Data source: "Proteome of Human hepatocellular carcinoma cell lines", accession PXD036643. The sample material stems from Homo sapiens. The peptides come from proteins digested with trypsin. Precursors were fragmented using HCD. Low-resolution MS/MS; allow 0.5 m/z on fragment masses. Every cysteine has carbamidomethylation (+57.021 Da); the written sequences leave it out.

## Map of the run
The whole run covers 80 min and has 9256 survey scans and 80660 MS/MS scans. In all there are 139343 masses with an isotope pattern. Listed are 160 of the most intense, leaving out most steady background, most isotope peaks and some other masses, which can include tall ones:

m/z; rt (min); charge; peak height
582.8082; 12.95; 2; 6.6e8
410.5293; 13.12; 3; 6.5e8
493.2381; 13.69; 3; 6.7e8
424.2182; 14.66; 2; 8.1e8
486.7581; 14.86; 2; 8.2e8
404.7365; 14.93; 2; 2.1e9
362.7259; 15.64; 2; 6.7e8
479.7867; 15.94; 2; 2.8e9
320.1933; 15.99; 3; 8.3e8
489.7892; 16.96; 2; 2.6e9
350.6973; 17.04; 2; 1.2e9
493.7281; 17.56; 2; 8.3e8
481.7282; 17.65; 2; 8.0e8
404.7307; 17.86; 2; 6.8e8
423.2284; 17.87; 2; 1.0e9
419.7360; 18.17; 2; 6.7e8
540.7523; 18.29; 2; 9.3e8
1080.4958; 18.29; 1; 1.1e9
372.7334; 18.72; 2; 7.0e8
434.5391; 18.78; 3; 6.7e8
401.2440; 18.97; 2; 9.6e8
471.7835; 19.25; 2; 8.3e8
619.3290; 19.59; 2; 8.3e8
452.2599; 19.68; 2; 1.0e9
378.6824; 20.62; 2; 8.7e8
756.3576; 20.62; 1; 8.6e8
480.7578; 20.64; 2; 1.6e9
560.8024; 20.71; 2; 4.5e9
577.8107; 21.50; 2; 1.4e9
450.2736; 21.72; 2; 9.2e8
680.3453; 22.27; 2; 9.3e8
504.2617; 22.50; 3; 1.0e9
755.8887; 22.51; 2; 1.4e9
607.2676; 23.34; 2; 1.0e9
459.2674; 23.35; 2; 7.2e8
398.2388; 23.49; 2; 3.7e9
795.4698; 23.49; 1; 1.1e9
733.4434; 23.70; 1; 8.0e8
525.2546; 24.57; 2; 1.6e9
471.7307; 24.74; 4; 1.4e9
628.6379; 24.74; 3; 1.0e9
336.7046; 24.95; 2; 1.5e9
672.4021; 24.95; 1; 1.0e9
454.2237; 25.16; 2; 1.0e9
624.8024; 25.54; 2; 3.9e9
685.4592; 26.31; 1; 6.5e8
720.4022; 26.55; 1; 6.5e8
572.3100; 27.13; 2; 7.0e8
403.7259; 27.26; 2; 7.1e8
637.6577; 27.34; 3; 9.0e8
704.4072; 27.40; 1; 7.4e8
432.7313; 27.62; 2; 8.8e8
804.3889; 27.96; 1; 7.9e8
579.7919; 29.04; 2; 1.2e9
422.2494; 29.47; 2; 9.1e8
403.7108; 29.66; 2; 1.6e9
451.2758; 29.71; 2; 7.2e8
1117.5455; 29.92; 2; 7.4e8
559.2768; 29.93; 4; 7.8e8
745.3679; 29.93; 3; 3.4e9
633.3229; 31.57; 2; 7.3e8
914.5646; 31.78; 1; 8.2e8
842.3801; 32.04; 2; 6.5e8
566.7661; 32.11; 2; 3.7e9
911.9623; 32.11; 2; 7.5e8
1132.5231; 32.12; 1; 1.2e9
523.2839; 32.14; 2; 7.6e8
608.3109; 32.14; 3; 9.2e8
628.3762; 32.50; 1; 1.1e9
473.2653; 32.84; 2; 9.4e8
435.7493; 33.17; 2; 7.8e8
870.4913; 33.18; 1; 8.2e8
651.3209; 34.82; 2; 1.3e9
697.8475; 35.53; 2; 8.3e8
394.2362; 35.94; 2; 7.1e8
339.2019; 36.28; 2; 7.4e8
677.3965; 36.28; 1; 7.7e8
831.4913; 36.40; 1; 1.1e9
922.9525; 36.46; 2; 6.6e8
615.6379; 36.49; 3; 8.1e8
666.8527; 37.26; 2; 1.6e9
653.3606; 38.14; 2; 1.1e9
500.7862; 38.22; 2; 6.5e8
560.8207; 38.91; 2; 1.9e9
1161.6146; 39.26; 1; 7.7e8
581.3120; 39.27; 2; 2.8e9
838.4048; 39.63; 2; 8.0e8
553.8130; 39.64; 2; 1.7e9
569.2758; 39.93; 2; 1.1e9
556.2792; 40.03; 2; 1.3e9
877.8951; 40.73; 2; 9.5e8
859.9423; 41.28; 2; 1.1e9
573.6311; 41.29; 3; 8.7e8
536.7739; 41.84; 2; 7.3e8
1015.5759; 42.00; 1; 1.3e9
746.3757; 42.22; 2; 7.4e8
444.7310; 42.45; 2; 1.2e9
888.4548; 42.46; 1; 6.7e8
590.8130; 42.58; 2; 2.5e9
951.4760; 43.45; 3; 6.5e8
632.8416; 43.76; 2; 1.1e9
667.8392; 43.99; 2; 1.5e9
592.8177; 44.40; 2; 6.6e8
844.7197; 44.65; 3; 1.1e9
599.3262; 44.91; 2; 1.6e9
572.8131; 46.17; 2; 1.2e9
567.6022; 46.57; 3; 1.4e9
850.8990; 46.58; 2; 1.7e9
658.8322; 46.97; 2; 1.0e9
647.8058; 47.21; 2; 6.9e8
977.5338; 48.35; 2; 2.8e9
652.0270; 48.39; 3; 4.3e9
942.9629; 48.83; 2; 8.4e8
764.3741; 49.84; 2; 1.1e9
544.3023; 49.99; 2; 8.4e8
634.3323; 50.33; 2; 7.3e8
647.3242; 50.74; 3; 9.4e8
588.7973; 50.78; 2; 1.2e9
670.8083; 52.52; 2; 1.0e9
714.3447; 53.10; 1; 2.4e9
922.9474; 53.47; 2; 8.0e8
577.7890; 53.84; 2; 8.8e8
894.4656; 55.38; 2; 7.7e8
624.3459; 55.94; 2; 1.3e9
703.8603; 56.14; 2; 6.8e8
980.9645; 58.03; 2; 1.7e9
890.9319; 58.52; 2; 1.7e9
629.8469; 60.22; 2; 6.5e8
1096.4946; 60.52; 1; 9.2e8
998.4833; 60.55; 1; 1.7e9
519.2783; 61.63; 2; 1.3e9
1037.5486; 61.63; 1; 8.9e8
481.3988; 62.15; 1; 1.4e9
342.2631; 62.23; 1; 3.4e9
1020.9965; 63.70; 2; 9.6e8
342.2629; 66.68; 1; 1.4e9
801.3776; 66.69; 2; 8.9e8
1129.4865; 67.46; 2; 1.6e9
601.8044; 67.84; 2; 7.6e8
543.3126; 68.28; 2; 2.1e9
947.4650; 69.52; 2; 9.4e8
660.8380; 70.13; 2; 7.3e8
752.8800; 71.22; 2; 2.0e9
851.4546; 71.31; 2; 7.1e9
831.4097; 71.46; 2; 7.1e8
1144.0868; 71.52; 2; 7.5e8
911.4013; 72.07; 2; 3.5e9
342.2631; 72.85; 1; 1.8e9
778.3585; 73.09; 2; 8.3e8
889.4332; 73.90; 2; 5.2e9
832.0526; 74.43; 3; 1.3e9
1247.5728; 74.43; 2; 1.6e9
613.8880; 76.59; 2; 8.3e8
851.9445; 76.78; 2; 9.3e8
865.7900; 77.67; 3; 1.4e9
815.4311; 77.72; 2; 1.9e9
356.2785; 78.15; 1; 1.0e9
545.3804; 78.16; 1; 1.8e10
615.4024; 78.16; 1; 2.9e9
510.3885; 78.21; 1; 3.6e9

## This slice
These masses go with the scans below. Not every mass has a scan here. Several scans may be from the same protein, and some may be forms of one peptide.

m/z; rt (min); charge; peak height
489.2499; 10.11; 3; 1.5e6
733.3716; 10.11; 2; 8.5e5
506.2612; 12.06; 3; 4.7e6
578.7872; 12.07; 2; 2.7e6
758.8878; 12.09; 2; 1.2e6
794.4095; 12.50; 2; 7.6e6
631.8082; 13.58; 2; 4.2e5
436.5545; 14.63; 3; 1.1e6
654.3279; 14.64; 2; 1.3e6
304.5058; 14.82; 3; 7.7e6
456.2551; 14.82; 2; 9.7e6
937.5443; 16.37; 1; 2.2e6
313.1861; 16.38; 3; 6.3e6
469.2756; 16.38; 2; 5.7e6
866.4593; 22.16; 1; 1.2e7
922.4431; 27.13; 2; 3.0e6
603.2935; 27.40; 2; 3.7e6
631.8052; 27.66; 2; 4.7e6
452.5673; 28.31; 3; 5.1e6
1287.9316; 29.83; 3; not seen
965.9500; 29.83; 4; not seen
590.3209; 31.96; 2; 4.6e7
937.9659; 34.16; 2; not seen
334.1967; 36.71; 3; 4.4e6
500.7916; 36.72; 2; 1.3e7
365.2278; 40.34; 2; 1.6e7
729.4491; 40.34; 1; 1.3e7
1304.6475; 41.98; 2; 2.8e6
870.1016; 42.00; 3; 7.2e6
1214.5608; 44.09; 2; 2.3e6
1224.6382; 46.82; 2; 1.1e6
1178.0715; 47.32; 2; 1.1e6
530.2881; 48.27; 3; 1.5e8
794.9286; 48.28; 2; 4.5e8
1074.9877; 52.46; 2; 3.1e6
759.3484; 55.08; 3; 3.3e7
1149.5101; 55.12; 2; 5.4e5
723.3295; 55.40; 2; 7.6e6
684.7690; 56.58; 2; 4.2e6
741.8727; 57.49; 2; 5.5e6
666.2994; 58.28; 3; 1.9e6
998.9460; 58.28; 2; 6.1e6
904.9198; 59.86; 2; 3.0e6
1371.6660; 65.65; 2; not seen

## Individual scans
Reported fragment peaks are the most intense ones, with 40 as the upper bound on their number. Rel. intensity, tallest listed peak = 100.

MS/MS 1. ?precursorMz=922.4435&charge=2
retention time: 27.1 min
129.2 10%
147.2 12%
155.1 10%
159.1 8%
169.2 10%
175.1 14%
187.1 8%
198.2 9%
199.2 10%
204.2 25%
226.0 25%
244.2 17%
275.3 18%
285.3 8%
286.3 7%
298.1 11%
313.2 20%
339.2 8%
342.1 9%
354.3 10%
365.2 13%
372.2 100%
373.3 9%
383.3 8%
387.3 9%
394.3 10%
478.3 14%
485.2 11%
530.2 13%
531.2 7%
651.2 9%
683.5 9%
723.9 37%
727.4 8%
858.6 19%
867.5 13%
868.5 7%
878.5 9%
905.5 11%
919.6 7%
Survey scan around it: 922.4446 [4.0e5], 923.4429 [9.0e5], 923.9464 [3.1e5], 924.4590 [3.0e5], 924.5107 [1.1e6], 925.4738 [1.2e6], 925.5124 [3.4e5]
Fragment ions: 147.2 = y1, 204.2 = y2, 275.3 = y3, 372.2 = y4, 485.2 = y5, 683.5 = y7, 867.5 = y9, 354.3 = y4-H2O, 169.2 = b2-H2O, 159.1 = a2, 373.3 = y4+i, 868.5 = y9+i
Possible identities:
#1 VSSSSPQSGCPSPTIPAGK: good
Protein: Putative Polycomb group protein ASXL2 (ASXL2, Q76L83)

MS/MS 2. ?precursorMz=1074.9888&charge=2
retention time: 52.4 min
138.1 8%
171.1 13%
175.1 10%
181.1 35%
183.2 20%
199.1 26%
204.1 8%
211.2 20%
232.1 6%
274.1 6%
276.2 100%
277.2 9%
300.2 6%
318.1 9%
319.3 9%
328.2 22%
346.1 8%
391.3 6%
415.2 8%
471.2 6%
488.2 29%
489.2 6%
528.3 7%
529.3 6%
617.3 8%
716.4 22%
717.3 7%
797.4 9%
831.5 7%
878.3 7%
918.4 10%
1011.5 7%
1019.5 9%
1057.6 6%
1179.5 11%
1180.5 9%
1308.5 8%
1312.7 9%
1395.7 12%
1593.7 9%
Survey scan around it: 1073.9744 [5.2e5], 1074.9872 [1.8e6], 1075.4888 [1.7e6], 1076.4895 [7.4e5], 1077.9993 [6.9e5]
Fragment ions: 175.1 = y1, 276.2 = y2, 488.2 = y4, 617.3 = y5, 716.4 = y6, 831.5 = y7, 918.4 = y8, 1019.5 = y9, 1179.5 = y10, 1308.5 = y11, 1395.7 = y12, 1593.7 = y14, 797.4 = y14^2, 211.2 = b2, 471.2 = y4-NH3, 183.2 = a2, 528.3 = a5, 489.2 = y4+i, 717.3 = y6+i, 1180.5 = y10+i
Possible identities:
#1 PLPTFPTSECTSDVEPDTR: firm
Protein: ATP-dependent RNA helicase DDX54 (DDX54, Q8TDD1)

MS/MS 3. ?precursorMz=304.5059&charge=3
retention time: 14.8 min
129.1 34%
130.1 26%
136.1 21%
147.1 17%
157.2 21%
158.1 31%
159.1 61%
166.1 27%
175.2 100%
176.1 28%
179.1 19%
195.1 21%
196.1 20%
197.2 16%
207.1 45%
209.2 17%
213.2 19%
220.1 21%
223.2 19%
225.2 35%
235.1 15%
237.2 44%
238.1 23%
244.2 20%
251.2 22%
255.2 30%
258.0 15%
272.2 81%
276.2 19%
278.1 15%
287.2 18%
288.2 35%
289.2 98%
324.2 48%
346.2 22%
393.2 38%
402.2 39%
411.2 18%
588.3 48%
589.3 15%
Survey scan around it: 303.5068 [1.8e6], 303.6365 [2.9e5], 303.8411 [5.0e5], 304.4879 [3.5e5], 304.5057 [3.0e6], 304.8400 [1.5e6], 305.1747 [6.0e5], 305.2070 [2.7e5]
Fragment ions: 175.2 = y1, 289.2 = y2, 402.2 = y3, 251.2 = y4^2, 588.3 = y5, 324.2 = b3, 411.2 = b4, 159.1 = a2, 589.3 = y5+i
Possible identities:
#1 SVHSVINR: firm
Protein: Polypeptide N-acetylgalactosaminyltransferase 5 (GALNT5, Q7Z7M9)

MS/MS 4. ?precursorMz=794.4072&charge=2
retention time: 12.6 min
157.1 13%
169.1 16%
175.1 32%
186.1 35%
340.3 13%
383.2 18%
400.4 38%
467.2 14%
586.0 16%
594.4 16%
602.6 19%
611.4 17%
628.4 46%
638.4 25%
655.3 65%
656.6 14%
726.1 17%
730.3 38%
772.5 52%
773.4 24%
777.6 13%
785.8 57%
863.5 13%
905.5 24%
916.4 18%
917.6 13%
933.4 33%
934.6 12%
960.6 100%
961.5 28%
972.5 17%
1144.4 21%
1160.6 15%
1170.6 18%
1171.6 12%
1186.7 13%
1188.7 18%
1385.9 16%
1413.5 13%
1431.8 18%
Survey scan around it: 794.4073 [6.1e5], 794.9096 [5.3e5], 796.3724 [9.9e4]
Fragment ions: 175.1 = y1, 400.4 = y4, 655.3 = y7, 863.5 = y9, 960.6 = y10, 602.6 = y12^2, 186.1 = b2, 628.4 = b7, 933.4 = b10, 467.2 = b10^2, 1188.7 = b13, 1413.5 = b16, 157.1 = y1-H2O, 383.2 = y4-NH3, 1186.7 = y12-NH3, 169.1 = b2-NH3, 611.4 = b7-NH3, 916.4 = b10-NH3, 1170.6 = b13-H2O, 905.5 = a10, 1160.6 = a13, 1385.9 = y15-NH3 or a16, 785.8 = prec-H2O^2, 917.6 = b10-NH3+i, 934.6 = b10+i, 961.5 = y10+i
Possible identities:
#1 GQAGASRPHAPGTPAGR: firm
Protein: a variant or close relative of ATP-dependent RNA helicase DDX54 (DDX54, Q8TDD1)

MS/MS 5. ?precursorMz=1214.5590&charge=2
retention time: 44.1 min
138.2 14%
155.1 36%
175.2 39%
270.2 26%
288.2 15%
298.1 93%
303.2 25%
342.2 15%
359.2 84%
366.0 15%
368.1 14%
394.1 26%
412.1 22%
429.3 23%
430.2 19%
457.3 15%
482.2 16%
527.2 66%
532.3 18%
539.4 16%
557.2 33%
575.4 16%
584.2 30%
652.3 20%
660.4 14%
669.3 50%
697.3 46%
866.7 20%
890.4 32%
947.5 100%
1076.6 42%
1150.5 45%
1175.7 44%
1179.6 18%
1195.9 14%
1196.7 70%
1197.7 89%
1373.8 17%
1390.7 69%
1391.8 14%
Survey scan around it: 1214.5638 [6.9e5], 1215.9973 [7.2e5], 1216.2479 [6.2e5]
Fragment ions: 175.2 = y1, 288.2 = y2, 359.2 = y3, 575.4 = y5, 890.4 = y8, 947.5 = y9, 1076.6 = y10, 1175.7 = y11, 652.3 = y12^2, 1390.7 = y13, 866.7 = y16^2, 298.1 = b2, 412.1 = b3, 527.2 = b4, 584.2 = b5, 697.3 = b6, 342.2 = y3-NH3, 457.3 = y4-NH3, 1373.8 = y13-NH3, 394.1 = b3-H2O, 270.2 = a2 or y2-H2O, 1391.8 = y13+i
Possible identities:
#1 HCNN(deam)GIPEDSKVEGPAFTDAIR: firm
Protein: Protein Niban 2 (NIBAN2, Q96TA1)

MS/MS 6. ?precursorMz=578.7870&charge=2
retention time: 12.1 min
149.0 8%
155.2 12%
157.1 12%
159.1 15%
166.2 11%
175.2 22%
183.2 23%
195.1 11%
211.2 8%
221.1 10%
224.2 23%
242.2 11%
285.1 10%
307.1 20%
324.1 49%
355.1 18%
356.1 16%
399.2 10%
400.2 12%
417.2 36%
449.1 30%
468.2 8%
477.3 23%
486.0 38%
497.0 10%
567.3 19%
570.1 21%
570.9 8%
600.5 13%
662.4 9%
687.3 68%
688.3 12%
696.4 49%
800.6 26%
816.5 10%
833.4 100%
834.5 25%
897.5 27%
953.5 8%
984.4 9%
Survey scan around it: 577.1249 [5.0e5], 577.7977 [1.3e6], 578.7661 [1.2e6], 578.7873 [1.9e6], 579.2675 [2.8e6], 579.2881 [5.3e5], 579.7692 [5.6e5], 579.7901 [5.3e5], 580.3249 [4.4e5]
Fragment ions: 175.2 = y1, 399.2 = y3, 600.5 = y5, 687.3 = y6, 800.6 = y7, 897.5 = y8, 984.4 = y9, 157.1 = y1-H2O, 155.2 = b2-H2O, 242.2 = b3-H2O, 570.1 = prec-H2O^2, 688.3 = y6+i
Possible identities:
#1 ATSPISSNSHR: firm
Protein: Dual E2 ubiquitin-conjugating enzyme/E3 ubiquitin-protein ligase BIRC6 (BIRC6, Q9NR09)

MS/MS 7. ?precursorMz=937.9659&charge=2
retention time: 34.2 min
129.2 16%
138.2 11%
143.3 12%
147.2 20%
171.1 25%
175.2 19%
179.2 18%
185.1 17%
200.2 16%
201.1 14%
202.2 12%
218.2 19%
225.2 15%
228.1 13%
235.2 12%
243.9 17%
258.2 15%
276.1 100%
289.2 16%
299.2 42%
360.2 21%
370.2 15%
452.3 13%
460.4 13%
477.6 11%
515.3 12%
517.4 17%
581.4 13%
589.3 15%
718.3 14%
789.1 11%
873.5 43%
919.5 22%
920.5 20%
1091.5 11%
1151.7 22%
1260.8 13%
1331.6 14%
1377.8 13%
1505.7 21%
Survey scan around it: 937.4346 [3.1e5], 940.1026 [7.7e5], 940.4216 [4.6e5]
Fragment ions: 147.2 = y1, 218.2 = y2, 289.2 = y3, 360.2 = y4, 1151.7 = y12, 1505.7 = y16, 789.1 = y17^2, 171.1 = b2, 299.2 = b3, 370.2 = b4, 129.2 = y1-H2O, 200.2 = y2-H2O, 143.3 = a2, 1331.6 = a14
Possible identities:
#1 GLQAPAGEPTQEASGVAAAK and a sodium ion in place of a proton (+21.982 Da), position not fixed by the fragments: tentative
Protein: ATP-binding cassette sub-family D member 1 (ABCD1, P33897), if the peptide is right

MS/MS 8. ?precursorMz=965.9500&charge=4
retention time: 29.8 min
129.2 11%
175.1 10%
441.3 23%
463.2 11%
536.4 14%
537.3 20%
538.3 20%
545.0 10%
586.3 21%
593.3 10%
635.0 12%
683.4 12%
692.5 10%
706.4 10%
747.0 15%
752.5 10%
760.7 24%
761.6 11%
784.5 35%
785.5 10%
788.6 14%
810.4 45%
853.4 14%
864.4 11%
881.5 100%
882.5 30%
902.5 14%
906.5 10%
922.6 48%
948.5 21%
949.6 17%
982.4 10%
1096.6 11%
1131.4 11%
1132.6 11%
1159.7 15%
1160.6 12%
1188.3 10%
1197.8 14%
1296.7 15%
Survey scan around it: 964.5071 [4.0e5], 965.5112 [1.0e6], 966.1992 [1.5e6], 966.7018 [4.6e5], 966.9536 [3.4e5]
Fragment ions: 175.1 = y1, 586.3 = y5, 784.5 = y7, 881.5 = y8, 441.3 = y8^2, 1096.6 = y10, 463.2 = b8^2, 545.0 = b9^2, 1159.7 = b10, 1296.7 = b11, 692.5 = b12^2, 982.4 = b17^2, 922.6 = b24^3, 785.5 = y7+i, 882.5 = y8+i, 1160.6 = b10+i
Possible identities:
#1 NRPGLSYHYAHSHLAEEEGEDKEDSQPPTPVSQR: good
Protein: Zinc finger protein ubi-d4 (DPF2, Q92785)

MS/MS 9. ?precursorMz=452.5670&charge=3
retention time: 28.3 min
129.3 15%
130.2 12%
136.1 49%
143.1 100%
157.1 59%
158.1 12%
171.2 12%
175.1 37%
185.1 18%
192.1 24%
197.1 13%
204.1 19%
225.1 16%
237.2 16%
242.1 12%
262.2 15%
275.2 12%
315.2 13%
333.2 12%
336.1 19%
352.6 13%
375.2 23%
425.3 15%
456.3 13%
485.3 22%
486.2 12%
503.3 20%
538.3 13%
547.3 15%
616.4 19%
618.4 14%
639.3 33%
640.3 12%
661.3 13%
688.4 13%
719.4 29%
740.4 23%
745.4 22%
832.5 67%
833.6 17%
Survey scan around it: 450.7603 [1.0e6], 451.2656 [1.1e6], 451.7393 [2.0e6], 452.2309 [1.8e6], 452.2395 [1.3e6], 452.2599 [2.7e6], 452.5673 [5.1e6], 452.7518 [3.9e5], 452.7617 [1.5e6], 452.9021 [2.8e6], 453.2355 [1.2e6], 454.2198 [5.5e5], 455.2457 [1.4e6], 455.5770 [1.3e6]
Fragment ions: 175.1 = y1, 262.2 = y2, 375.2 = y3, 503.3 = y4, 616.4 = y5, 745.4 = y6, 832.5 = y7, 171.2 = b2, 740.4 = b7, 157.1 = y1-H2O, 143.1 = a2, 485.3 = y8^2 or y4-H2O, 833.6 = y7+i
Possible identities:
#1 GIESHSELQISR: firm
Protein: Nuclear mitotic apparatus protein 1 (NUMA1, Q14980)

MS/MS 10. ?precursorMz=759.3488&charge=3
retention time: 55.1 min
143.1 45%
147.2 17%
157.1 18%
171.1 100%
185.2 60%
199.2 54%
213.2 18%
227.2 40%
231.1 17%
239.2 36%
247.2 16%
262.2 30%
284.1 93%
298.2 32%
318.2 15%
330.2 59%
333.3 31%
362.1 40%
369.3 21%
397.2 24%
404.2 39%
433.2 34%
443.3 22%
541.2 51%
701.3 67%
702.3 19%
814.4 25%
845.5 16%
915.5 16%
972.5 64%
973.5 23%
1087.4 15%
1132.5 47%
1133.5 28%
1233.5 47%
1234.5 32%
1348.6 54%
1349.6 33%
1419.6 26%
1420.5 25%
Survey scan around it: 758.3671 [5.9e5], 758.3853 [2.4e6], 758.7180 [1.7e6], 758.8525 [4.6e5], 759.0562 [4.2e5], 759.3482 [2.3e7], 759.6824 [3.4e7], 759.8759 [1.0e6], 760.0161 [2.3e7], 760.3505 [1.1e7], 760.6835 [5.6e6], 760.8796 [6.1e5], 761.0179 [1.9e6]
Fragment ions: 147.2 = y1, 262.2 = y2, 333.3 = y3, 404.2 = y4, 541.2 = y5, 701.3 = y6, 814.4 = y7, 915.5 = y8, 972.5 = y9, 1132.5 = y10, 1233.5 = y11, 1348.6 = y12, 1419.6 = y13, 171.1 = b2, 284.1 = b3, 397.2 = b4, 199.2 = b4^2, 143.1 = a2, 369.3 = a4, 702.3 = y6+i, 973.5 = y9+i, 1133.5 = y10+i, 1234.5 = y11+i, 1349.6 = y12+i, 1420.5 = y13+i
Possible identities:
#1 VAILVDDMADTCGTICHAADK: firm
Protein: Ribose-phosphate pyrophosphokinase 1 (PRPS1, P60891) (or a close relative)

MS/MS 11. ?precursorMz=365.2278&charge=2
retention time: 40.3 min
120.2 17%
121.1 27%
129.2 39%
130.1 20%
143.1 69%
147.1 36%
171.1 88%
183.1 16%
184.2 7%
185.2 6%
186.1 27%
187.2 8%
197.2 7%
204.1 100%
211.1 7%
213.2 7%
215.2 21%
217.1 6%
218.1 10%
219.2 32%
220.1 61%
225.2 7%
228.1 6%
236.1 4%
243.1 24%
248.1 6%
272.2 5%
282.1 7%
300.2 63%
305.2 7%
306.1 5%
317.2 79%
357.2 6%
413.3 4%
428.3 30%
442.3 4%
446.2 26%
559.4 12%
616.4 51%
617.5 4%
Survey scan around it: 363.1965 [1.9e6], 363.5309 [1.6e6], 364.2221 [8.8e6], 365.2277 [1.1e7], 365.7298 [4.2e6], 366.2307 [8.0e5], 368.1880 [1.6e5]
Fragment ions: 147.1 = y1, 204.1 = y2, 317.2 = y3, 446.2 = y4, 559.4 = y5, 616.4 = y6, 171.1 = b2, 413.3 = b4, 129.2 = y1-H2O, 186.1 = y2-H2O, 428.3 = y4-H2O, 143.1 = a2, 617.5 = y6+i
Possible identities:
#1 LGLELGK: firm
Protein: Ribose-phosphate pyrophosphokinase 1 (PRPS1, P60891) (or a close relative)

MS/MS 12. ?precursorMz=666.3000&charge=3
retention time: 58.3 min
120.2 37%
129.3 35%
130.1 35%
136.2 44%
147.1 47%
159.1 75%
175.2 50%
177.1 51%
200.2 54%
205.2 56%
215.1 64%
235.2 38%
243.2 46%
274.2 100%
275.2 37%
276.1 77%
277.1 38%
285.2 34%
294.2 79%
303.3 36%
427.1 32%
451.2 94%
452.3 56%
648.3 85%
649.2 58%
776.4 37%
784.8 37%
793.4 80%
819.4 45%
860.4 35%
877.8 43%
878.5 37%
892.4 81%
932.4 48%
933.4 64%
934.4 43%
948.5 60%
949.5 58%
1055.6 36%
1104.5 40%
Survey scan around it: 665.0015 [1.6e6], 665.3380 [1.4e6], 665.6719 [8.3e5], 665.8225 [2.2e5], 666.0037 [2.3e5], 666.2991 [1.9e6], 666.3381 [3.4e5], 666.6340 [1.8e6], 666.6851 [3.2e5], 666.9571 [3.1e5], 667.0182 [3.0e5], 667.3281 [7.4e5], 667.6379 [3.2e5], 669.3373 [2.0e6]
Fragment ions: 147.1 = y1, 294.2 = y2, 784.8 = y13^2, 877.8 = y14^2, 243.2 = b2, 276.1 = y2-H2O, 215.1 = a2, 120.2 = imm(F), 159.1 = imm(W)
Possible identities:
#1 IEWLESHQDADIEDFK with a sodium ion in place of a proton (+21.982 Da) (unlocalised): tentative
Protein: Endoplasmic reticulum chaperone BiP (HSPA5, P11021), if the peptide is right

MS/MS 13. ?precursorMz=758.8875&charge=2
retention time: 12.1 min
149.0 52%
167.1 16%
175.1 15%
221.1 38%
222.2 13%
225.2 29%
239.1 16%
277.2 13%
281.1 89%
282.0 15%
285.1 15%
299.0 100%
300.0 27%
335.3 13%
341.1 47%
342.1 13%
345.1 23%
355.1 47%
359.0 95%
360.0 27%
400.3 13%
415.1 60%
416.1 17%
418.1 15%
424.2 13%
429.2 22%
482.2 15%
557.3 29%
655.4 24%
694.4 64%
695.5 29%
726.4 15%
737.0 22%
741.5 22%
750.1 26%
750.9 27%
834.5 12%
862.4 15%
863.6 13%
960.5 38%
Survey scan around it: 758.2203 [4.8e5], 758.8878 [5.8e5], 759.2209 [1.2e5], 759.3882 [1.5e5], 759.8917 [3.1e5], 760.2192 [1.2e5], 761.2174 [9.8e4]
Fragment ions: 175.1 = y1, 400.3 = y4, 655.4 = y7, 726.4 = y8, 960.5 = y10, 557.3 = b6, 862.4 = b9, 285.1 = y3-H2O, 225.2 = b3-H2O, 834.5 = a9, 750.1 = prec-H2O^2
Possible identities:
#1 GQGASRPHAPGTPAGR: good
Protein: ATP-dependent RNA helicase DDX54 (DDX54, Q8TDD1)

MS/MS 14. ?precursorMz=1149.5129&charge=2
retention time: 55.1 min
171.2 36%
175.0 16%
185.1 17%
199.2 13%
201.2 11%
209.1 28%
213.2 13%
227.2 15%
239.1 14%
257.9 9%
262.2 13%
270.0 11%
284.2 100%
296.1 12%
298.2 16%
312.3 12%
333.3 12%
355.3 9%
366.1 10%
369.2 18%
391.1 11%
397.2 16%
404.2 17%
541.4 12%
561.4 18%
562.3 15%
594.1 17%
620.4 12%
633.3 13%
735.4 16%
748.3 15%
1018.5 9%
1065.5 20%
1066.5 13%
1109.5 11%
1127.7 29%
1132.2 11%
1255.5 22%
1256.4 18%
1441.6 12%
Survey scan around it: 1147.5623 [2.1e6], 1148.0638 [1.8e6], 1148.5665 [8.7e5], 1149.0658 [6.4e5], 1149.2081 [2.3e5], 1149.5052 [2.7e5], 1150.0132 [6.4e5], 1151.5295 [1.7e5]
Compared with scan 10, this peptide measures about 21.99 Da heavier. The peaks in common include that scan's b2, b3, b4, y2, y3, y4 and y5. Moved by the same mass: that scan's y13 to 1441.6.
Fragment ions: 262.2 = y2, 333.3 = y3, 404.2 = y4, 541.4 = y5, 1441.6 = y13, 171.2 = b2, 284.2 = b3, 397.2 = b4, 1065.5 = b10, 1066.5 = b10+i
Possible identities:
#1 VAILVDDMADTCGTICHAADK and a sodium ion in place of a proton (+21.982 Da), position not fixed by the fragments: good
Protein: Ribose-phosphate pyrophosphokinase 1 (PRPS1, P60891) (or a close relative)

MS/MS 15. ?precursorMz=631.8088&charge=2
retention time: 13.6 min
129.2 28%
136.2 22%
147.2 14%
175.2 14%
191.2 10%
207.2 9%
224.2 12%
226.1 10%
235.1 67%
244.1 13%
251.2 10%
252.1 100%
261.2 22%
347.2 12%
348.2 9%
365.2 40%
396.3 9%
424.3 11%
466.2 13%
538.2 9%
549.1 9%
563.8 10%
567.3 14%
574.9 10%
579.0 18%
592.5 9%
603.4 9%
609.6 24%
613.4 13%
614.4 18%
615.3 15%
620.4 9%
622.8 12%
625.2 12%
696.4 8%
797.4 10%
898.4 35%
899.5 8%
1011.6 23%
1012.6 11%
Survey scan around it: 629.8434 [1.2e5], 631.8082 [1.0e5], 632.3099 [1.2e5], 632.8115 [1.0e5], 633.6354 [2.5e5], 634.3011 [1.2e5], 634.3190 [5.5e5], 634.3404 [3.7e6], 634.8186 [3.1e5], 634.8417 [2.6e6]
Fragment ions: 147.2 = y1, 261.2 = y2, 424.3 = y3, 538.2 = y4, 625.2 = y5, 696.4 = y6, 797.4 = y7, 898.4 = y8, 1011.6 = y9, 574.9 = y10^2, 252.1 = b2, 365.2 = b3, 466.2 = b4, 567.3 = b5, 129.2 = y1-H2O, 244.1 = y2-NH3, 235.1 = b2-NH3, 347.2 = b3-H2O, 620.4 = b6-H2O, 224.2 = a2, 622.8 = prec-H2O^2, 136.2 = imm(Y), 899.5 = y8+i, 1012.6 = y9+i
Possible identities:
#1 NHLTTASNYNK: firm
Protein: Putative Polycomb group protein ASXL2 (ASXL2, Q76L83)

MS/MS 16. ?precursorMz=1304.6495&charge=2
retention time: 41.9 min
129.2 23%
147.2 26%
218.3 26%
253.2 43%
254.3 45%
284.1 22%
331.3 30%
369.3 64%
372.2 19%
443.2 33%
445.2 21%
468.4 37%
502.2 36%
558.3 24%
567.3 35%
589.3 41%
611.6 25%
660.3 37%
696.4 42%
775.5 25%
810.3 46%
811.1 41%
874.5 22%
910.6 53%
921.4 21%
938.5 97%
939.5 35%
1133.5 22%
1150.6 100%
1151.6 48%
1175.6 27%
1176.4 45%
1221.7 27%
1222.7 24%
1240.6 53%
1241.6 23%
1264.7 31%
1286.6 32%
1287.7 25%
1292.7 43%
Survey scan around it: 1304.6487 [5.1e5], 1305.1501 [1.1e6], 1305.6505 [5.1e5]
Fragment ions: 147.2 = y1, 218.3 = y2, 331.3 = y3, 445.2 = y4, 502.2 = y5, 589.3 = y6, 660.3 = y7, 775.5 = y8, 874.5 = y9, 254.3 = b2, 369.3 = b3, 468.4 = b4, 567.3 = b5, 696.4 = b6, 810.3 = b7, 938.5 = b8, 1150.6 = b10, 1221.7 = b11, 1292.7 = b12, 921.4 = b8-NH3, 1133.5 = b10-NH3, 129.2 = a1 or y1-H2O, 939.5 = b8+i, 1151.6 = b10+i, 1222.7 = b11+i
Possible identities:
#1 RPDVVENQPDAASQLNVDASGNLAK: firm
Protein: Methionine adenosyltransferase 2 subunit beta (MAT2B, Q9NZL9)

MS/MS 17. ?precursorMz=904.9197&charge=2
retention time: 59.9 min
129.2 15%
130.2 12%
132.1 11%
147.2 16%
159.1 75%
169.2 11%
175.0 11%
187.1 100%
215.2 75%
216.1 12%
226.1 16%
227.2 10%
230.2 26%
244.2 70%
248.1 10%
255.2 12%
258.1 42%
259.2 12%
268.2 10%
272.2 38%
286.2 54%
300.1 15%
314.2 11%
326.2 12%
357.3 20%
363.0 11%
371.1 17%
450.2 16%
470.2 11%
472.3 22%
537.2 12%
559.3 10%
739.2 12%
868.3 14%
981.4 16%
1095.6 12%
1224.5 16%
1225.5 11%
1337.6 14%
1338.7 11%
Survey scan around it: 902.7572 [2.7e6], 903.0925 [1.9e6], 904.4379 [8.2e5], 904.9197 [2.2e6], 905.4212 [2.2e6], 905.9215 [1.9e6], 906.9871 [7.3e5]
Fragment ions: 147.2 = y1, 244.2 = y2, 357.3 = y3, 559.3 = y5, 1095.6 = y10, 1224.5 = y11, 215.2 = b2, 286.2 = b3, 226.1 = y2-H2O, 268.2 = b3-H2O, 187.1 = a2, 258.1 = a3, 472.3 = b4 or y4, 1337.6 = y12 or b12, 159.1 = imm(W), 1225.5 = y11+i
Possible identities:
#1 TLAWLEDSSSCSDIPK: firm
Protein: Dual E2 ubiquitin-conjugating enzyme/E3 ubiquitin-protein ligase BIRC6 (BIRC6, Q9NR09)

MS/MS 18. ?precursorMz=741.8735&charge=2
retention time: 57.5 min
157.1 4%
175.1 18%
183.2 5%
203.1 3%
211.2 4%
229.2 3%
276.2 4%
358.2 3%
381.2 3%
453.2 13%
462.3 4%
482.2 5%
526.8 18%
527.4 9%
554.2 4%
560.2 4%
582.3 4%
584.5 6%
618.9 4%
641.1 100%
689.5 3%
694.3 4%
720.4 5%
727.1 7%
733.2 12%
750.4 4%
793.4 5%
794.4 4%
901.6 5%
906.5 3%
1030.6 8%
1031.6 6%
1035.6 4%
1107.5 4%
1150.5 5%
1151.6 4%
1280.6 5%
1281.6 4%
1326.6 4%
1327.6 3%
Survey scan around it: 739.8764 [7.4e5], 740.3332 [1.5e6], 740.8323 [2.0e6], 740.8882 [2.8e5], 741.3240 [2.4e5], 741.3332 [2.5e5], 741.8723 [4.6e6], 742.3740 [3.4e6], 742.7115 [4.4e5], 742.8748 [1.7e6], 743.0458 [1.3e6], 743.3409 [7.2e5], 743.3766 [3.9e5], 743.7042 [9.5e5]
Fragment ions: 175.1 = y1, 276.2 = y2, 901.6 = y9, 1030.6 = y10, 584.5 = y11^2, 641.1 = y12^2, 203.1 = b2, 453.2 = b4, 582.3 = b5, 157.1 = y1-H2O, 1150.5 = y11-NH3, 554.2 = a5, 1035.6 = a10, 733.2 = prec-H2O^2, 1031.6 = y10+i, 1151.6 = y11-NH3+i
Possible identities:
#1 SDIDEIVLVGGSTR plus a sodium ion in place of a proton (+21.982 Da), site not determined: good
Protein: Endoplasmic reticulum chaperone BiP (HSPA5, P11021)

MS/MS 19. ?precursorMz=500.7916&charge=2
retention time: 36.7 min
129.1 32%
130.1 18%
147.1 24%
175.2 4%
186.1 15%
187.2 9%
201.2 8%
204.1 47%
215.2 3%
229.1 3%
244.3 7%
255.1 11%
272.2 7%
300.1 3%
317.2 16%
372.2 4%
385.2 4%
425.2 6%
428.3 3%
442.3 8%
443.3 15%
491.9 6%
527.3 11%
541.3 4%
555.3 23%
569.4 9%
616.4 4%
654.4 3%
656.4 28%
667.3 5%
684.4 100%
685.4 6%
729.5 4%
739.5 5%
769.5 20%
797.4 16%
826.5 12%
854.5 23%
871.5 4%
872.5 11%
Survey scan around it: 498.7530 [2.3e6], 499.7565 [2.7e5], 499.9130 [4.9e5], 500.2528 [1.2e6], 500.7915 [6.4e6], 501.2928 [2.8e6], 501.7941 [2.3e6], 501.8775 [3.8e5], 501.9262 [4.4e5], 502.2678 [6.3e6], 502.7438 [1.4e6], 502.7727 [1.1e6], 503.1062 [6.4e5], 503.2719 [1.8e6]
Compared with scan 11, the neutral mass is about 271.13 Da heavier. The peaks in common include scan 11's y1, y2, y3 and y6. Shifted by that mass: that scan's b2 to 442.3 (b4 here), b4 to 684.4 (b6 here).
Fragment ions: 147.1 = y1, 204.1 = y2, 317.2 = y3, 616.4 = y6, 729.5 = y7, 443.3 = y8^2, 272.2 = b2, 385.2 = b3, 442.3 = b4, 555.3 = b5, 684.4 = b6, 797.4 = b7, 854.5 = b8, 129.1 = y1-H2O, 186.1 = y2-H2O, 428.3 = y4-H2O, 541.3 = y5-H2O, 255.1 = b2-NH3, 425.2 = b4-NH3, 667.3 = b6-NH3, 244.3 = a2, 527.3 = a5, 656.4 = a6, 826.5 = a8, 491.9 = prec-H2O^2, 685.4 = b6+i
Possible identities:
#1 DRLGLELGK: firm
Protein: Ribose-phosphate pyrophosphokinase 1 (PRPS1, P60891) (or a close relative)

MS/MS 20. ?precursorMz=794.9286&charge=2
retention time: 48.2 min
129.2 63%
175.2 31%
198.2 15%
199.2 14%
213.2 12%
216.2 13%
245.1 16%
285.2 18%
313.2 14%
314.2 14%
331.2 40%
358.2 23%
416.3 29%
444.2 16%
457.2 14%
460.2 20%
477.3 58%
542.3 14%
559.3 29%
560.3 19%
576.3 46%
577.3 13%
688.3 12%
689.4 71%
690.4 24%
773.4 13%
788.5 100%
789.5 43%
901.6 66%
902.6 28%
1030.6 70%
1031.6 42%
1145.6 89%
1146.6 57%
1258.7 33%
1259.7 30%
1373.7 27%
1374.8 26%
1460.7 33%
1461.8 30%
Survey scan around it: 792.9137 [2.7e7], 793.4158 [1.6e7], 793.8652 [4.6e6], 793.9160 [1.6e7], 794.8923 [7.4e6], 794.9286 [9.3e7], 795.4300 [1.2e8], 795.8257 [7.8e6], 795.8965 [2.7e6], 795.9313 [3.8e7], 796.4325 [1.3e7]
Compared with scan 18, this peptide measures about 106.11 Da heavier. Recurring here: that scan's y1, y9 and y10. Moved by the same mass: scan 18's b4 to 559.3 (b5 here), b5 to 688.3 (b6 here).
Fragment ions: 175.2 = y1, 477.3 = y5, 576.3 = y6, 689.4 = y7, 788.5 = y8, 901.6 = y9, 1030.6 = y10, 1145.6 = y11, 1258.7 = y12, 1373.7 = y13, 1460.7 = y14, 216.2 = b2, 331.2 = b3, 444.2 = b4, 559.3 = b5, 688.3 = b6, 460.2 = y5-NH3, 198.2 = b2-H2O, 313.2 = b3-H2O, 314.2 = b3-NH3, 542.3 = b5-NH3, 416.3 = a4, 773.4 = a7, 577.3 = y6+i, 690.4 = y7+i, 789.5 = y8+i, 902.6 = y9+i, 1031.6 = y10+i, 1146.6 = y11+i, 1259.7 = y12+i, 1374.8 = y13+i, 1461.8 = y14+i
Possible identities:
#1 KSDIDEIVLVGGSTR: firm
Protein: Endoplasmic reticulum chaperone BiP (HSPA5, P11021)

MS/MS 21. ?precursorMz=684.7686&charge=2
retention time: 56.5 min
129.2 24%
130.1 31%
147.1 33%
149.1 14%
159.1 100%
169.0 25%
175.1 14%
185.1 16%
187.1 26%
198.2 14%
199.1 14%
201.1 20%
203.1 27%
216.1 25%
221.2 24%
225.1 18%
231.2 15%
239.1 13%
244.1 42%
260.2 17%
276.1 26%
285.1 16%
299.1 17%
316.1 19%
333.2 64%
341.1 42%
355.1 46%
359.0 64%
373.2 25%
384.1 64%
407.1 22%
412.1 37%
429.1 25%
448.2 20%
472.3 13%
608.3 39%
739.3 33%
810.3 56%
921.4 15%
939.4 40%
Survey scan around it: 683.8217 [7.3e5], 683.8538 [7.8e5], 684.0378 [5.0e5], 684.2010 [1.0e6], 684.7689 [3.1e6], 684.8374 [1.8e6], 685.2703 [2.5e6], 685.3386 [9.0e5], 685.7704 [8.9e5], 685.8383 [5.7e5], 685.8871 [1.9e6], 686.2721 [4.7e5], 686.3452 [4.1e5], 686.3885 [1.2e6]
Fragment ions: 147.1 = y1, 333.2 = y2, 448.2 = y3, 608.3 = y4, 739.3 = y5, 810.3 = y6, 939.4 = y7, 187.1 = b2, 244.1 = b3, 129.2 = y1-H2O, 130.1 = y1-NH3, 316.1 = y2-NH3, 169.0 = b2-H2O, 412.1 = b4-H2O, 216.1 = a3, 921.4 = b8 or y7-H2O
Possible identities:
#1 EGGWEAMCDWK: firm
Protein: ATP-binding cassette sub-family D member 1 (ABCD1, P33897)

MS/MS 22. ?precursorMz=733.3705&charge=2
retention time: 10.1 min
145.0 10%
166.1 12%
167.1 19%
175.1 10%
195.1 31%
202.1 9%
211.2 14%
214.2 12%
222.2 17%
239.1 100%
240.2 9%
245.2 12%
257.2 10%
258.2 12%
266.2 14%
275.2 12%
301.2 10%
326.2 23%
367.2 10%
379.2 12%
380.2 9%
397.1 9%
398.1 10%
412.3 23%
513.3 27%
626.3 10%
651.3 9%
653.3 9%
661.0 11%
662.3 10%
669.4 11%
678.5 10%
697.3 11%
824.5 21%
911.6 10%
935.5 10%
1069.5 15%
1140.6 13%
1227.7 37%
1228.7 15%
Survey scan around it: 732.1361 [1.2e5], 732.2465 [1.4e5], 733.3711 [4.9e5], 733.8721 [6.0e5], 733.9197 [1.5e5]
Fragment ions: 275.2 = y2, 412.3 = y3, 513.3 = y4, 626.3 = y5, 824.5 = y7, 911.6 = y8, 1069.5 = y10, 1140.6 = y11, 1227.7 = y12, 239.1 = b2, 326.2 = b3, 397.1 = b4, 257.2 = y2-H2O, 258.2 = y2-NH3, 379.2 = b4-H2O, 935.5 = b10-H2O, 211.2 = a2, 1228.7 = y12+i
Possible identities:
#1 THSAGTSPTITHQK: firm
Protein: Insulin receptor substrate 1 (IRS1, P35568)

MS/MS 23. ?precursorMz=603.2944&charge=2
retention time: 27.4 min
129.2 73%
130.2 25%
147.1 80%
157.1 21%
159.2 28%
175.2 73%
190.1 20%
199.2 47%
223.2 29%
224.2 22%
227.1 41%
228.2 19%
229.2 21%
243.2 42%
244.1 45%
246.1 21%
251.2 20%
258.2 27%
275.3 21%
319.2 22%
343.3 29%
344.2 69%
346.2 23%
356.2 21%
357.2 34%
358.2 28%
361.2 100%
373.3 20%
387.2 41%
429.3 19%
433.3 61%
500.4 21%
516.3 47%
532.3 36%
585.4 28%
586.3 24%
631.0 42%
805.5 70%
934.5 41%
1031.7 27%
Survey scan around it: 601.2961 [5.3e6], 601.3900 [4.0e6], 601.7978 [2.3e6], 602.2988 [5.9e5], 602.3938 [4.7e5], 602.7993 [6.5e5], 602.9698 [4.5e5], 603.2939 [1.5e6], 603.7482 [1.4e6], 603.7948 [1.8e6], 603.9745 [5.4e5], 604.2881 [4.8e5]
Fragment ions: 275.3 = y2, 346.2 = y3, 433.3 = y4, 532.3 = y5, 805.5 = y7, 934.5 = y8, 1031.7 = y9, 516.3 = y9^2, 175.2 = b2, 129.2 = y1-H2O, 258.2 = y2-NH3, 157.1 = b2-H2O, 244.1 = a3, 147.1 = y1 or a2
Possible identities:
#1 SSPECLVSAQK: firm
Protein: Nuclear mitotic apparatus protein 1 (NUMA1, Q14980)

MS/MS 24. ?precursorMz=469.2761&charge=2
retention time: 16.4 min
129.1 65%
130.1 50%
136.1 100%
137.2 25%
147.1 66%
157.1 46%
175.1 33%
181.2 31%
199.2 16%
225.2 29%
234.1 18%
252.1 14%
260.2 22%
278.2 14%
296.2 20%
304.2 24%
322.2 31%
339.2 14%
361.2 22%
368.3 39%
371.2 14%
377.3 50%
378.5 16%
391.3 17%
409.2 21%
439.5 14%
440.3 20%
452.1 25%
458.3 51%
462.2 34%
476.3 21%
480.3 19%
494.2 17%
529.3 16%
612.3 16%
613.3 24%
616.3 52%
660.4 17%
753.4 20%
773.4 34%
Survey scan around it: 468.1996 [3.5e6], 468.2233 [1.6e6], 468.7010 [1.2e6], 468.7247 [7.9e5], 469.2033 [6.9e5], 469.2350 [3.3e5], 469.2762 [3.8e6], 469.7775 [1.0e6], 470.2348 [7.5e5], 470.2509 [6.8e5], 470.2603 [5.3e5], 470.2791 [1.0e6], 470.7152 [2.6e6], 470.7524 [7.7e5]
Fragment ions: 147.1 = y1, 260.2 = y2, 361.2 = y3, 458.3 = y4, 529.3 = y5, 616.3 = y6, 753.4 = y7, 377.3 = y7^2, 322.2 = b3, 409.2 = b4, 480.3 = b5, 129.1 = y1-H2O, 440.3 = y4-H2O, 304.2 = b3-H2O, 391.3 = b4-H2O, 462.2 = b5-H2O, 660.4 = b7-H2O, 157.1 = a2
Possible identities:
#1 AIHSAPTIK: firm
Protein: HEAT repeat-containing protein 5B (HEATR5B, Q9P2D3)

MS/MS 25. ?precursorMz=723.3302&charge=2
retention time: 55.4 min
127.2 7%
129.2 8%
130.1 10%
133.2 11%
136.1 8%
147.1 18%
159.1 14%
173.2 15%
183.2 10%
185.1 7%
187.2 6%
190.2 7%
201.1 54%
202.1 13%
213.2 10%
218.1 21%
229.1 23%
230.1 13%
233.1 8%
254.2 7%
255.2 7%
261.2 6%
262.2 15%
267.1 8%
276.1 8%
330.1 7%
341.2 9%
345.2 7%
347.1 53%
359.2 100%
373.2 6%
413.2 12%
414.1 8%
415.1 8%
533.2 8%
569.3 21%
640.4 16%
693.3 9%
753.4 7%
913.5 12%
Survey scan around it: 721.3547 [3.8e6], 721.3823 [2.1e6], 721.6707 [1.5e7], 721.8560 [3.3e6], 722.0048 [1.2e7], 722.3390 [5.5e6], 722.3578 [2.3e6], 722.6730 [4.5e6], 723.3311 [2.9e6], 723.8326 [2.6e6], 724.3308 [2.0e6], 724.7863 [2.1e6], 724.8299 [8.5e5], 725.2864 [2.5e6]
Fragment ions: 147.1 = y1, 262.2 = y2, 359.2 = y3, 569.3 = y5, 640.4 = y6, 753.4 = y7, 913.5 = y8, 218.1 = b2, 347.1 = b3, 533.2 = b4, 693.3 = b5, 129.2 = y1-H2O, 130.1 = y1-NH3, 341.2 = y3-H2O, 330.1 = b3-NH3, 133.2 = a1, 190.2 = a2, 159.1 = imm(W)
Possible identities:
#1 CGEWCIAPIPDK: firm
Protein: Polypeptide N-acetylgalactosaminyltransferase 5 (GALNT5, Q7Z7M9)

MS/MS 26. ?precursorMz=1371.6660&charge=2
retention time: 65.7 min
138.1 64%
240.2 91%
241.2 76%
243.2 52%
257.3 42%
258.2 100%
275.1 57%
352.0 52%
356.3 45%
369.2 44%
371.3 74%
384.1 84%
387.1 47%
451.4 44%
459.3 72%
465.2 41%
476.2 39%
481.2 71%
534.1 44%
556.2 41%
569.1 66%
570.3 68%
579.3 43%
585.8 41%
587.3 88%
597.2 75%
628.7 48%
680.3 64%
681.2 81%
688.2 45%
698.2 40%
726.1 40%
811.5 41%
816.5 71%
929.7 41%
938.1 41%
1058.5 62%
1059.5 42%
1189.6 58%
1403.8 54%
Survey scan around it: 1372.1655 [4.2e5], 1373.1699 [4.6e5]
Fragment ions: 275.1 = y2, 459.3 = y4, 587.3 = y5, 816.5 = y7, 929.7 = y8, 1058.5 = y9, 1189.6 = y10, 1403.8 = y12, 243.2 = b2, 371.3 = b3, 1059.5 = y9+i
Possible identities:
#1 LEQEENPGNDNVTIMELQTQLAQK: good
Protein: Golgin subfamily A member 4 (GOLGA4, Q13439)

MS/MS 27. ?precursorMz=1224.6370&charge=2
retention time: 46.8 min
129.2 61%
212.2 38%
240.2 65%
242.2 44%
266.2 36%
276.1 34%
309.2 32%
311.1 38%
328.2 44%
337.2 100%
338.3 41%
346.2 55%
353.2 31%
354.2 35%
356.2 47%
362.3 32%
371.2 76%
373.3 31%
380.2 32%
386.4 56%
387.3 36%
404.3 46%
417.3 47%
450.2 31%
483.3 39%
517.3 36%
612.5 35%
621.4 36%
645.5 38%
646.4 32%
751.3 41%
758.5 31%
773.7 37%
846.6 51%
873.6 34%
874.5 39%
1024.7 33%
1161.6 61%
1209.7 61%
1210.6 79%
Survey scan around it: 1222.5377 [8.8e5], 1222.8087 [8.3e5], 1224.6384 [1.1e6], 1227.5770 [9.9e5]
Fragment ions: 276.1 = y2, 404.3 = y3, 517.3 = y4, 645.5 = y5, 758.5 = y6, 242.2 = b2, 356.2 = b3, 612.5 = b5, 129.2 = y1-H2O, 328.2 = a3
Possible identities:
#1 KLNQQAEELQEIHEIQLQEK: good
Protein: Golgin subfamily A member 4 (GOLGA4, Q13439)

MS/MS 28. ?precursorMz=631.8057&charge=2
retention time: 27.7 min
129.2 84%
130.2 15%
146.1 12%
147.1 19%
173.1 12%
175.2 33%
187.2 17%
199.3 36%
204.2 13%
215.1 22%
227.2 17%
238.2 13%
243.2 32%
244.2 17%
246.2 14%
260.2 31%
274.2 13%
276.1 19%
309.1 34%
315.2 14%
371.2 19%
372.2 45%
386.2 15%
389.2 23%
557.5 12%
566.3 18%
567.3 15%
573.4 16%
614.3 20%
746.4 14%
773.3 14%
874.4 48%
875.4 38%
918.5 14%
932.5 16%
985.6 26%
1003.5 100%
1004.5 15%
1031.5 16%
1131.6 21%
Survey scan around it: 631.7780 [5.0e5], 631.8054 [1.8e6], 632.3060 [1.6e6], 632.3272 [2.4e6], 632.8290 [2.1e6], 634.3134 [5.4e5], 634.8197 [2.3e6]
Fragment ions: 147.1 = y1, 204.2 = y2, 773.3 = y7, 874.4 = y8, 1003.5 = y9, 1131.6 = y10, 566.3 = y10^2, 260.2 = b2, 389.2 = b3, 129.2 = y1-H2O, 187.2 = y2-NH3, 985.6 = y9-H2O, 557.5 = y10-H2O^2, 243.2 = b2-NH3, 371.2 = b3-H2O, 372.2 = b3-NH3, 918.5 = a8, 1031.5 = a9, 1004.5 = y9+i
Possible identities:
#1 MKETAEAYLGK + a sodium ion in place of a proton (+21.982 Da) (site open): good
Protein: Endoplasmic reticulum chaperone BiP (HSPA5, P11021)

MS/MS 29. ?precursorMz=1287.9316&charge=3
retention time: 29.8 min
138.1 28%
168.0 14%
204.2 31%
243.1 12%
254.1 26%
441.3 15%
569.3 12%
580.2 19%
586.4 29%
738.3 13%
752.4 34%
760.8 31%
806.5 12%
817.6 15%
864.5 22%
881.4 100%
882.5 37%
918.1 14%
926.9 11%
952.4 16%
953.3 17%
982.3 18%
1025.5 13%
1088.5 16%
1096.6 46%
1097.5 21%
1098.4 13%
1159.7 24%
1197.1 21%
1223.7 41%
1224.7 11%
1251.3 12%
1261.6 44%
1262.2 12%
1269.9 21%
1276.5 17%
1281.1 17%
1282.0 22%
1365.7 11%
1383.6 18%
Fragment ions: 586.4 = y5, 881.4 = y8, 441.3 = y8^2, 1096.6 = y10, 1025.5 = y27^3, 1088.5 = b9, 580.2 = b10^2, 1383.6 = b12, 760.8 = b13^2, 817.6 = b14^2, 982.3 = b17^2, 1197.1 = b21^2, 569.3 = y5-NH3, 864.5 = y8-NH3, 254.1 = b2-NH3, 1365.7 = b12-H2O, 243.1 = a2, 1282.0 = prec-H2O^3, 882.5 = y8+i, 1097.5 = y10+i
Possible identities:
#1 NRPGLSYHYAHSHLAEEEGEDKEDSQPPTPVSQR as its M+1 isotope: good
Protein: Zinc finger protein ubi-d4 (DPF2, Q92785)

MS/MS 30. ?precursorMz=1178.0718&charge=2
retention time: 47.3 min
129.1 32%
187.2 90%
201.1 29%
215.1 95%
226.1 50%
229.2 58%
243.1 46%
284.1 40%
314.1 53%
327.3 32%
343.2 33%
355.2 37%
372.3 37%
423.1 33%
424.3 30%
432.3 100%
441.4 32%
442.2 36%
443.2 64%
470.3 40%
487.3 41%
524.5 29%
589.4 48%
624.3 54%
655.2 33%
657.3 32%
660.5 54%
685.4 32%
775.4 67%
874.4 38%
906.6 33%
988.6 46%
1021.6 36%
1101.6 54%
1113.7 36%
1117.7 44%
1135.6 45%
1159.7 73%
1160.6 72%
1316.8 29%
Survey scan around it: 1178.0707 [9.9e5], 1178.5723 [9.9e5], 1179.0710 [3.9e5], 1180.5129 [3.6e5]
Against scan 16, this peptide measures about 253.16 Da lighter. The peaks in common include scan 16's y6, y7, y8 and y9. Shifted by that mass: scan 16's b4 to 215.1 (b2 here), b5 to 314.1 (b3 here), b6 to 443.2 (b4 here), b8 to 685.4 (b6 here).
Fragment ions: 589.4 = y6, 660.5 = y7, 775.4 = y8, 874.4 = y9, 988.6 = y10, 1101.6 = y11, 1316.8 = y13, 215.1 = b2, 314.1 = b3, 443.2 = b4, 685.4 = b6, 129.1 = y1-H2O, 201.1 = y2-NH3, 187.2 = a2, 1021.6 = y20^2 or b10-H2O
Possible identities:
#1 DVVENQPDAASQLNVDASGNLAK: firm
Protein: Methionine adenosyltransferase 2 subunit beta (MAT2B, Q9NZL9)

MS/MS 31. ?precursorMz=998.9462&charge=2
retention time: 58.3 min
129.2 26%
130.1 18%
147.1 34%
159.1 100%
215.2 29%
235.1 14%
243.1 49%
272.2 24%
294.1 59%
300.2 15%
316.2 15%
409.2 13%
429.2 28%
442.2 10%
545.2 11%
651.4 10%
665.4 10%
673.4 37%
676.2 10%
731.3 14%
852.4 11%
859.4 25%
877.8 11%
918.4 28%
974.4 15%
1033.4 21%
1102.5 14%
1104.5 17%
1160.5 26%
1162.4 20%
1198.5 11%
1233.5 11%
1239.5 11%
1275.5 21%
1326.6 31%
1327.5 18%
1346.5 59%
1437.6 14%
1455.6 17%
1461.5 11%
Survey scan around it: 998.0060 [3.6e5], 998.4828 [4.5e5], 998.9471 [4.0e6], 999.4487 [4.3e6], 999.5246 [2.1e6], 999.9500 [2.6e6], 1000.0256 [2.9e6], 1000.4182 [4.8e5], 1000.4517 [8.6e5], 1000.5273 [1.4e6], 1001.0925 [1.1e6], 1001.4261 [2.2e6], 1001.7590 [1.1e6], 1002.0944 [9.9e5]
Fragment ions: 147.1 = y1, 294.1 = y2, 409.2 = y3, 651.4 = y5, 859.4 = y7, 974.4 = y8, 1102.5 = y9, 1239.5 = y10, 1326.6 = y11, 1455.6 = y12, 877.8 = y14^2, 243.1 = b2, 429.2 = b3, 1346.5 = b11, 852.4 = b14^2, 1437.6 = y12-H2O, 215.2 = a2, 159.1 = imm(W), 1327.5 = y11+i
Possible identities:
#1 IEWLESHQDADIEDFK plus a sodium ion in place of a proton (+21.982 Da), site not determined: good
Protein: Endoplasmic reticulum chaperone BiP (HSPA5, P11021)

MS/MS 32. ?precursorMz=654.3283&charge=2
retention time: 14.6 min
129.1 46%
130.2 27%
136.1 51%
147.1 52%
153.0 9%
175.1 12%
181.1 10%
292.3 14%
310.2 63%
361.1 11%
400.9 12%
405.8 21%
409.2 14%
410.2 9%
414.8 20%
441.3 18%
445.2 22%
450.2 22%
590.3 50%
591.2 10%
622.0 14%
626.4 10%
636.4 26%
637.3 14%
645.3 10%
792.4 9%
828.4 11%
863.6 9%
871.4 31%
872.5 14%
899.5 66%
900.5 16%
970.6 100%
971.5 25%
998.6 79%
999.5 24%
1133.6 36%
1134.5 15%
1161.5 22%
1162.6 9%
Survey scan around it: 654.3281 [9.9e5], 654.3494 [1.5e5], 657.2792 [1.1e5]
Fragment ions: 147.1 = y1, 310.2 = y2, 409.2 = y3, 863.6 = y8, 445.2 = b4, 828.4 = b8, 414.8 = b8^2, 899.5 = b9, 450.2 = b9^2, 998.6 = b10, 1161.5 = b11, 129.1 = y1-H2O, 292.3 = y2-H2O, 645.3 = prec-H2O^2, 136.1 = imm(Y), 900.5 = b9+i, 999.5 = b10+i, 1162.6 = b11+i
Possible identities:
#1 ACGRPQGTAVYK: good
Protein: Inosine-5'-monophosphate dehydrogenase 1 (IMPDH1, P20839)

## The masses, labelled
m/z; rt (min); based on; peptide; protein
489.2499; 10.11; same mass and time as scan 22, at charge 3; THSAGTSPTITHQK; IRS1
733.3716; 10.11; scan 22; THSAGTSPTITHQK; IRS1
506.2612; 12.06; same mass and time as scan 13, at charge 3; GQGASRPHAPGTPAGR; DDX54
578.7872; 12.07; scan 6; ATSPISSNSHR; BIRC6
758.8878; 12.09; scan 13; GQGASRPHAPGTPAGR; DDX54
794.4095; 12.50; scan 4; GQAGASRPHAPGTPAGR; a variant or close relative of DDX54
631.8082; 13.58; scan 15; NHLTTASNYNK; ASXL2
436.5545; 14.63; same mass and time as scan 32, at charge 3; ACGRPQGTAVYK; IMPDH1
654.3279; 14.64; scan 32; ACGRPQGTAVYK; IMPDH1
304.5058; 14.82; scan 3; SVHSVINR; GALNT5
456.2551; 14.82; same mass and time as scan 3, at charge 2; SVHSVINR; GALNT5
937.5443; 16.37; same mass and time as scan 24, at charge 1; AIHSAPTIK; HEATR5B
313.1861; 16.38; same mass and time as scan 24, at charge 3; AIHSAPTIK; HEATR5B
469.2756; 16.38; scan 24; AIHSAPTIK; HEATR5B
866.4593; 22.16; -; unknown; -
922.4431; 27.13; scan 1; VSSSSPQSGCPSPTIPAGK; ASXL2
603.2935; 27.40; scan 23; SSPECLVSAQK; NUMA1
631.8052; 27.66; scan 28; MKETAEAYLGK plus a sodium ion in place of a proton (+21.982 Da), site not determined; HSPA5
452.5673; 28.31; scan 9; GIESHSELQISR; NUMA1
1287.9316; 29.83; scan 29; NRPGLSYHYAHSHLAEEEGEDKEDSQPPTPVSQR as its M+1 isotope; DPF2
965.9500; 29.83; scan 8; NRPGLSYHYAHSHLAEEEGEDKEDSQPPTPVSQR; DPF2
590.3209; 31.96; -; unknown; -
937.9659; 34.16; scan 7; GLQAPAGEPTQEASGVAAAK with a sodium ion in place of a proton (+21.982 Da); the site is not settled (only a guess); ABCD1, if the peptide is right
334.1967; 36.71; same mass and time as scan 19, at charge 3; DRLGLELGK; PRPS1 (or a close relative)
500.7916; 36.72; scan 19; DRLGLELGK; PRPS1 (or a close relative)
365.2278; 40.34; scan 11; LGLELGK; PRPS1 (or a close relative)
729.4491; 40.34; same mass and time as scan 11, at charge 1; LGLELGK; PRPS1 (or a close relative)
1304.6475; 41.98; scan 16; RPDVVENQPDAASQLNVDASGNLAK; MAT2B
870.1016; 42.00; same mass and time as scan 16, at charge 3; RPDVVENQPDAASQLNVDASGNLAK; MAT2B
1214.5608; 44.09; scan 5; HCNN(deam)GIPEDSKVEGPAFTDAIR; NIBAN2
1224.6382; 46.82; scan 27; KLNQQAEELQEIHEIQLQEK; GOLGA4
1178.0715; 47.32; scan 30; DVVENQPDAASQLNVDASGNLAK; MAT2B
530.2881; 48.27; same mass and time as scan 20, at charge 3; KSDIDEIVLVGGSTR; HSPA5
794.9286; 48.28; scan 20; KSDIDEIVLVGGSTR; HSPA5
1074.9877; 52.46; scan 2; PLPTFPTSECTSDVEPDTR; DDX54
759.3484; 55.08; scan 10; VAILVDDMADTCGTICHAADK; PRPS1 (or a close relative)
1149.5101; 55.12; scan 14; VAILVDDMADTCGTICHAADK plus a sodium ion in place of a proton (+21.982 Da), site not determined; PRPS1 (or a close relative)
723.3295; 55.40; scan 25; CGEWCIAPIPDK; GALNT5
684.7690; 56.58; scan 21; EGGWEAMCDWK; ABCD1
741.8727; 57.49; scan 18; SDIDEIVLVGGSTR, carrying a sodium ion in place of a proton (+21.982 Da) at an undetermined site; HSPA5
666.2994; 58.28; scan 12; IEWLESHQDADIEDFK, carrying a sodium ion in place of a proton (+21.982 Da) at an undetermined site (only a guess); HSPA5, if the peptide is right
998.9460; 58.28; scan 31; IEWLESHQDADIEDFK + a sodium ion in place of a proton (+21.982 Da) (site open); HSPA5
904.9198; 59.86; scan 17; TLAWLEDSSSCSDIPK; BIRC6
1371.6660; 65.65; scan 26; LEQEENPGNDNVTIMELQTQLAQK; GOLGA4

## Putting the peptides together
- Scans 1 and 15: 2 peptides of Putative Polycomb group protein ASXL2 (ASXL2, Q76L83). These scans cover residues 135-153 and 504-514 of its 1435 residues.
- Scans 2, 4 and 13: 3 peptides of ATP-dependent RNA helicase DDX54 (DDX54, Q8TDD1) or of its close relatives.
- Scans 3 and 25: 2 peptides of Polypeptide N-acetylgalactosaminyltransferase 5 (GALNT5, Q7Z7M9). These scans cover residues 515-522 and 854-865 of its 940 residues.
- Scans 6 and 17: 2 peptides of Dual E2 ubiquitin-conjugating enzyme/E3 ubiquitin-protein ligase BIRC6 (BIRC6, Q9NR09). These scans cover residues 453-468 and 579-589 of its 4857 residues.
- Scans 9 and 23: 2 peptides of Nuclear mitotic apparatus protein 1 (NUMA1, Q14980). These scans cover residues 76-86 and 858-869 of its 2115 residues.
- Scans 10, 11, 14 and 19: 3 peptides of Ribose-phosphate pyrophosphokinase 1 (PRPS1, P60891). These scans cover residues 21-29 and 215-235 of its 318 residues. Each could also come from a close relative.
- Scans 16 and 30: 2 peptides of Methionine adenosyltransferase 2 subunit beta (MAT2B, Q9NZL9). These scans cover residues 98-122 of its 334 residues.
- Scans 18, 20, 28 and 31: 4 peptides of Endoplasmic reticulum chaperone BiP (HSPA5, P11021). These scans cover residues 153-163, 353-367 and 602-617 of its 654 residues. Scan 12 may belong here too.
- Scans 26 and 27: 2 peptides of Golgin subfamily A member 4 (GOLGA4, Q13439). These scans cover residues 1050-1069 and 2092-2115 of its 2230 residues.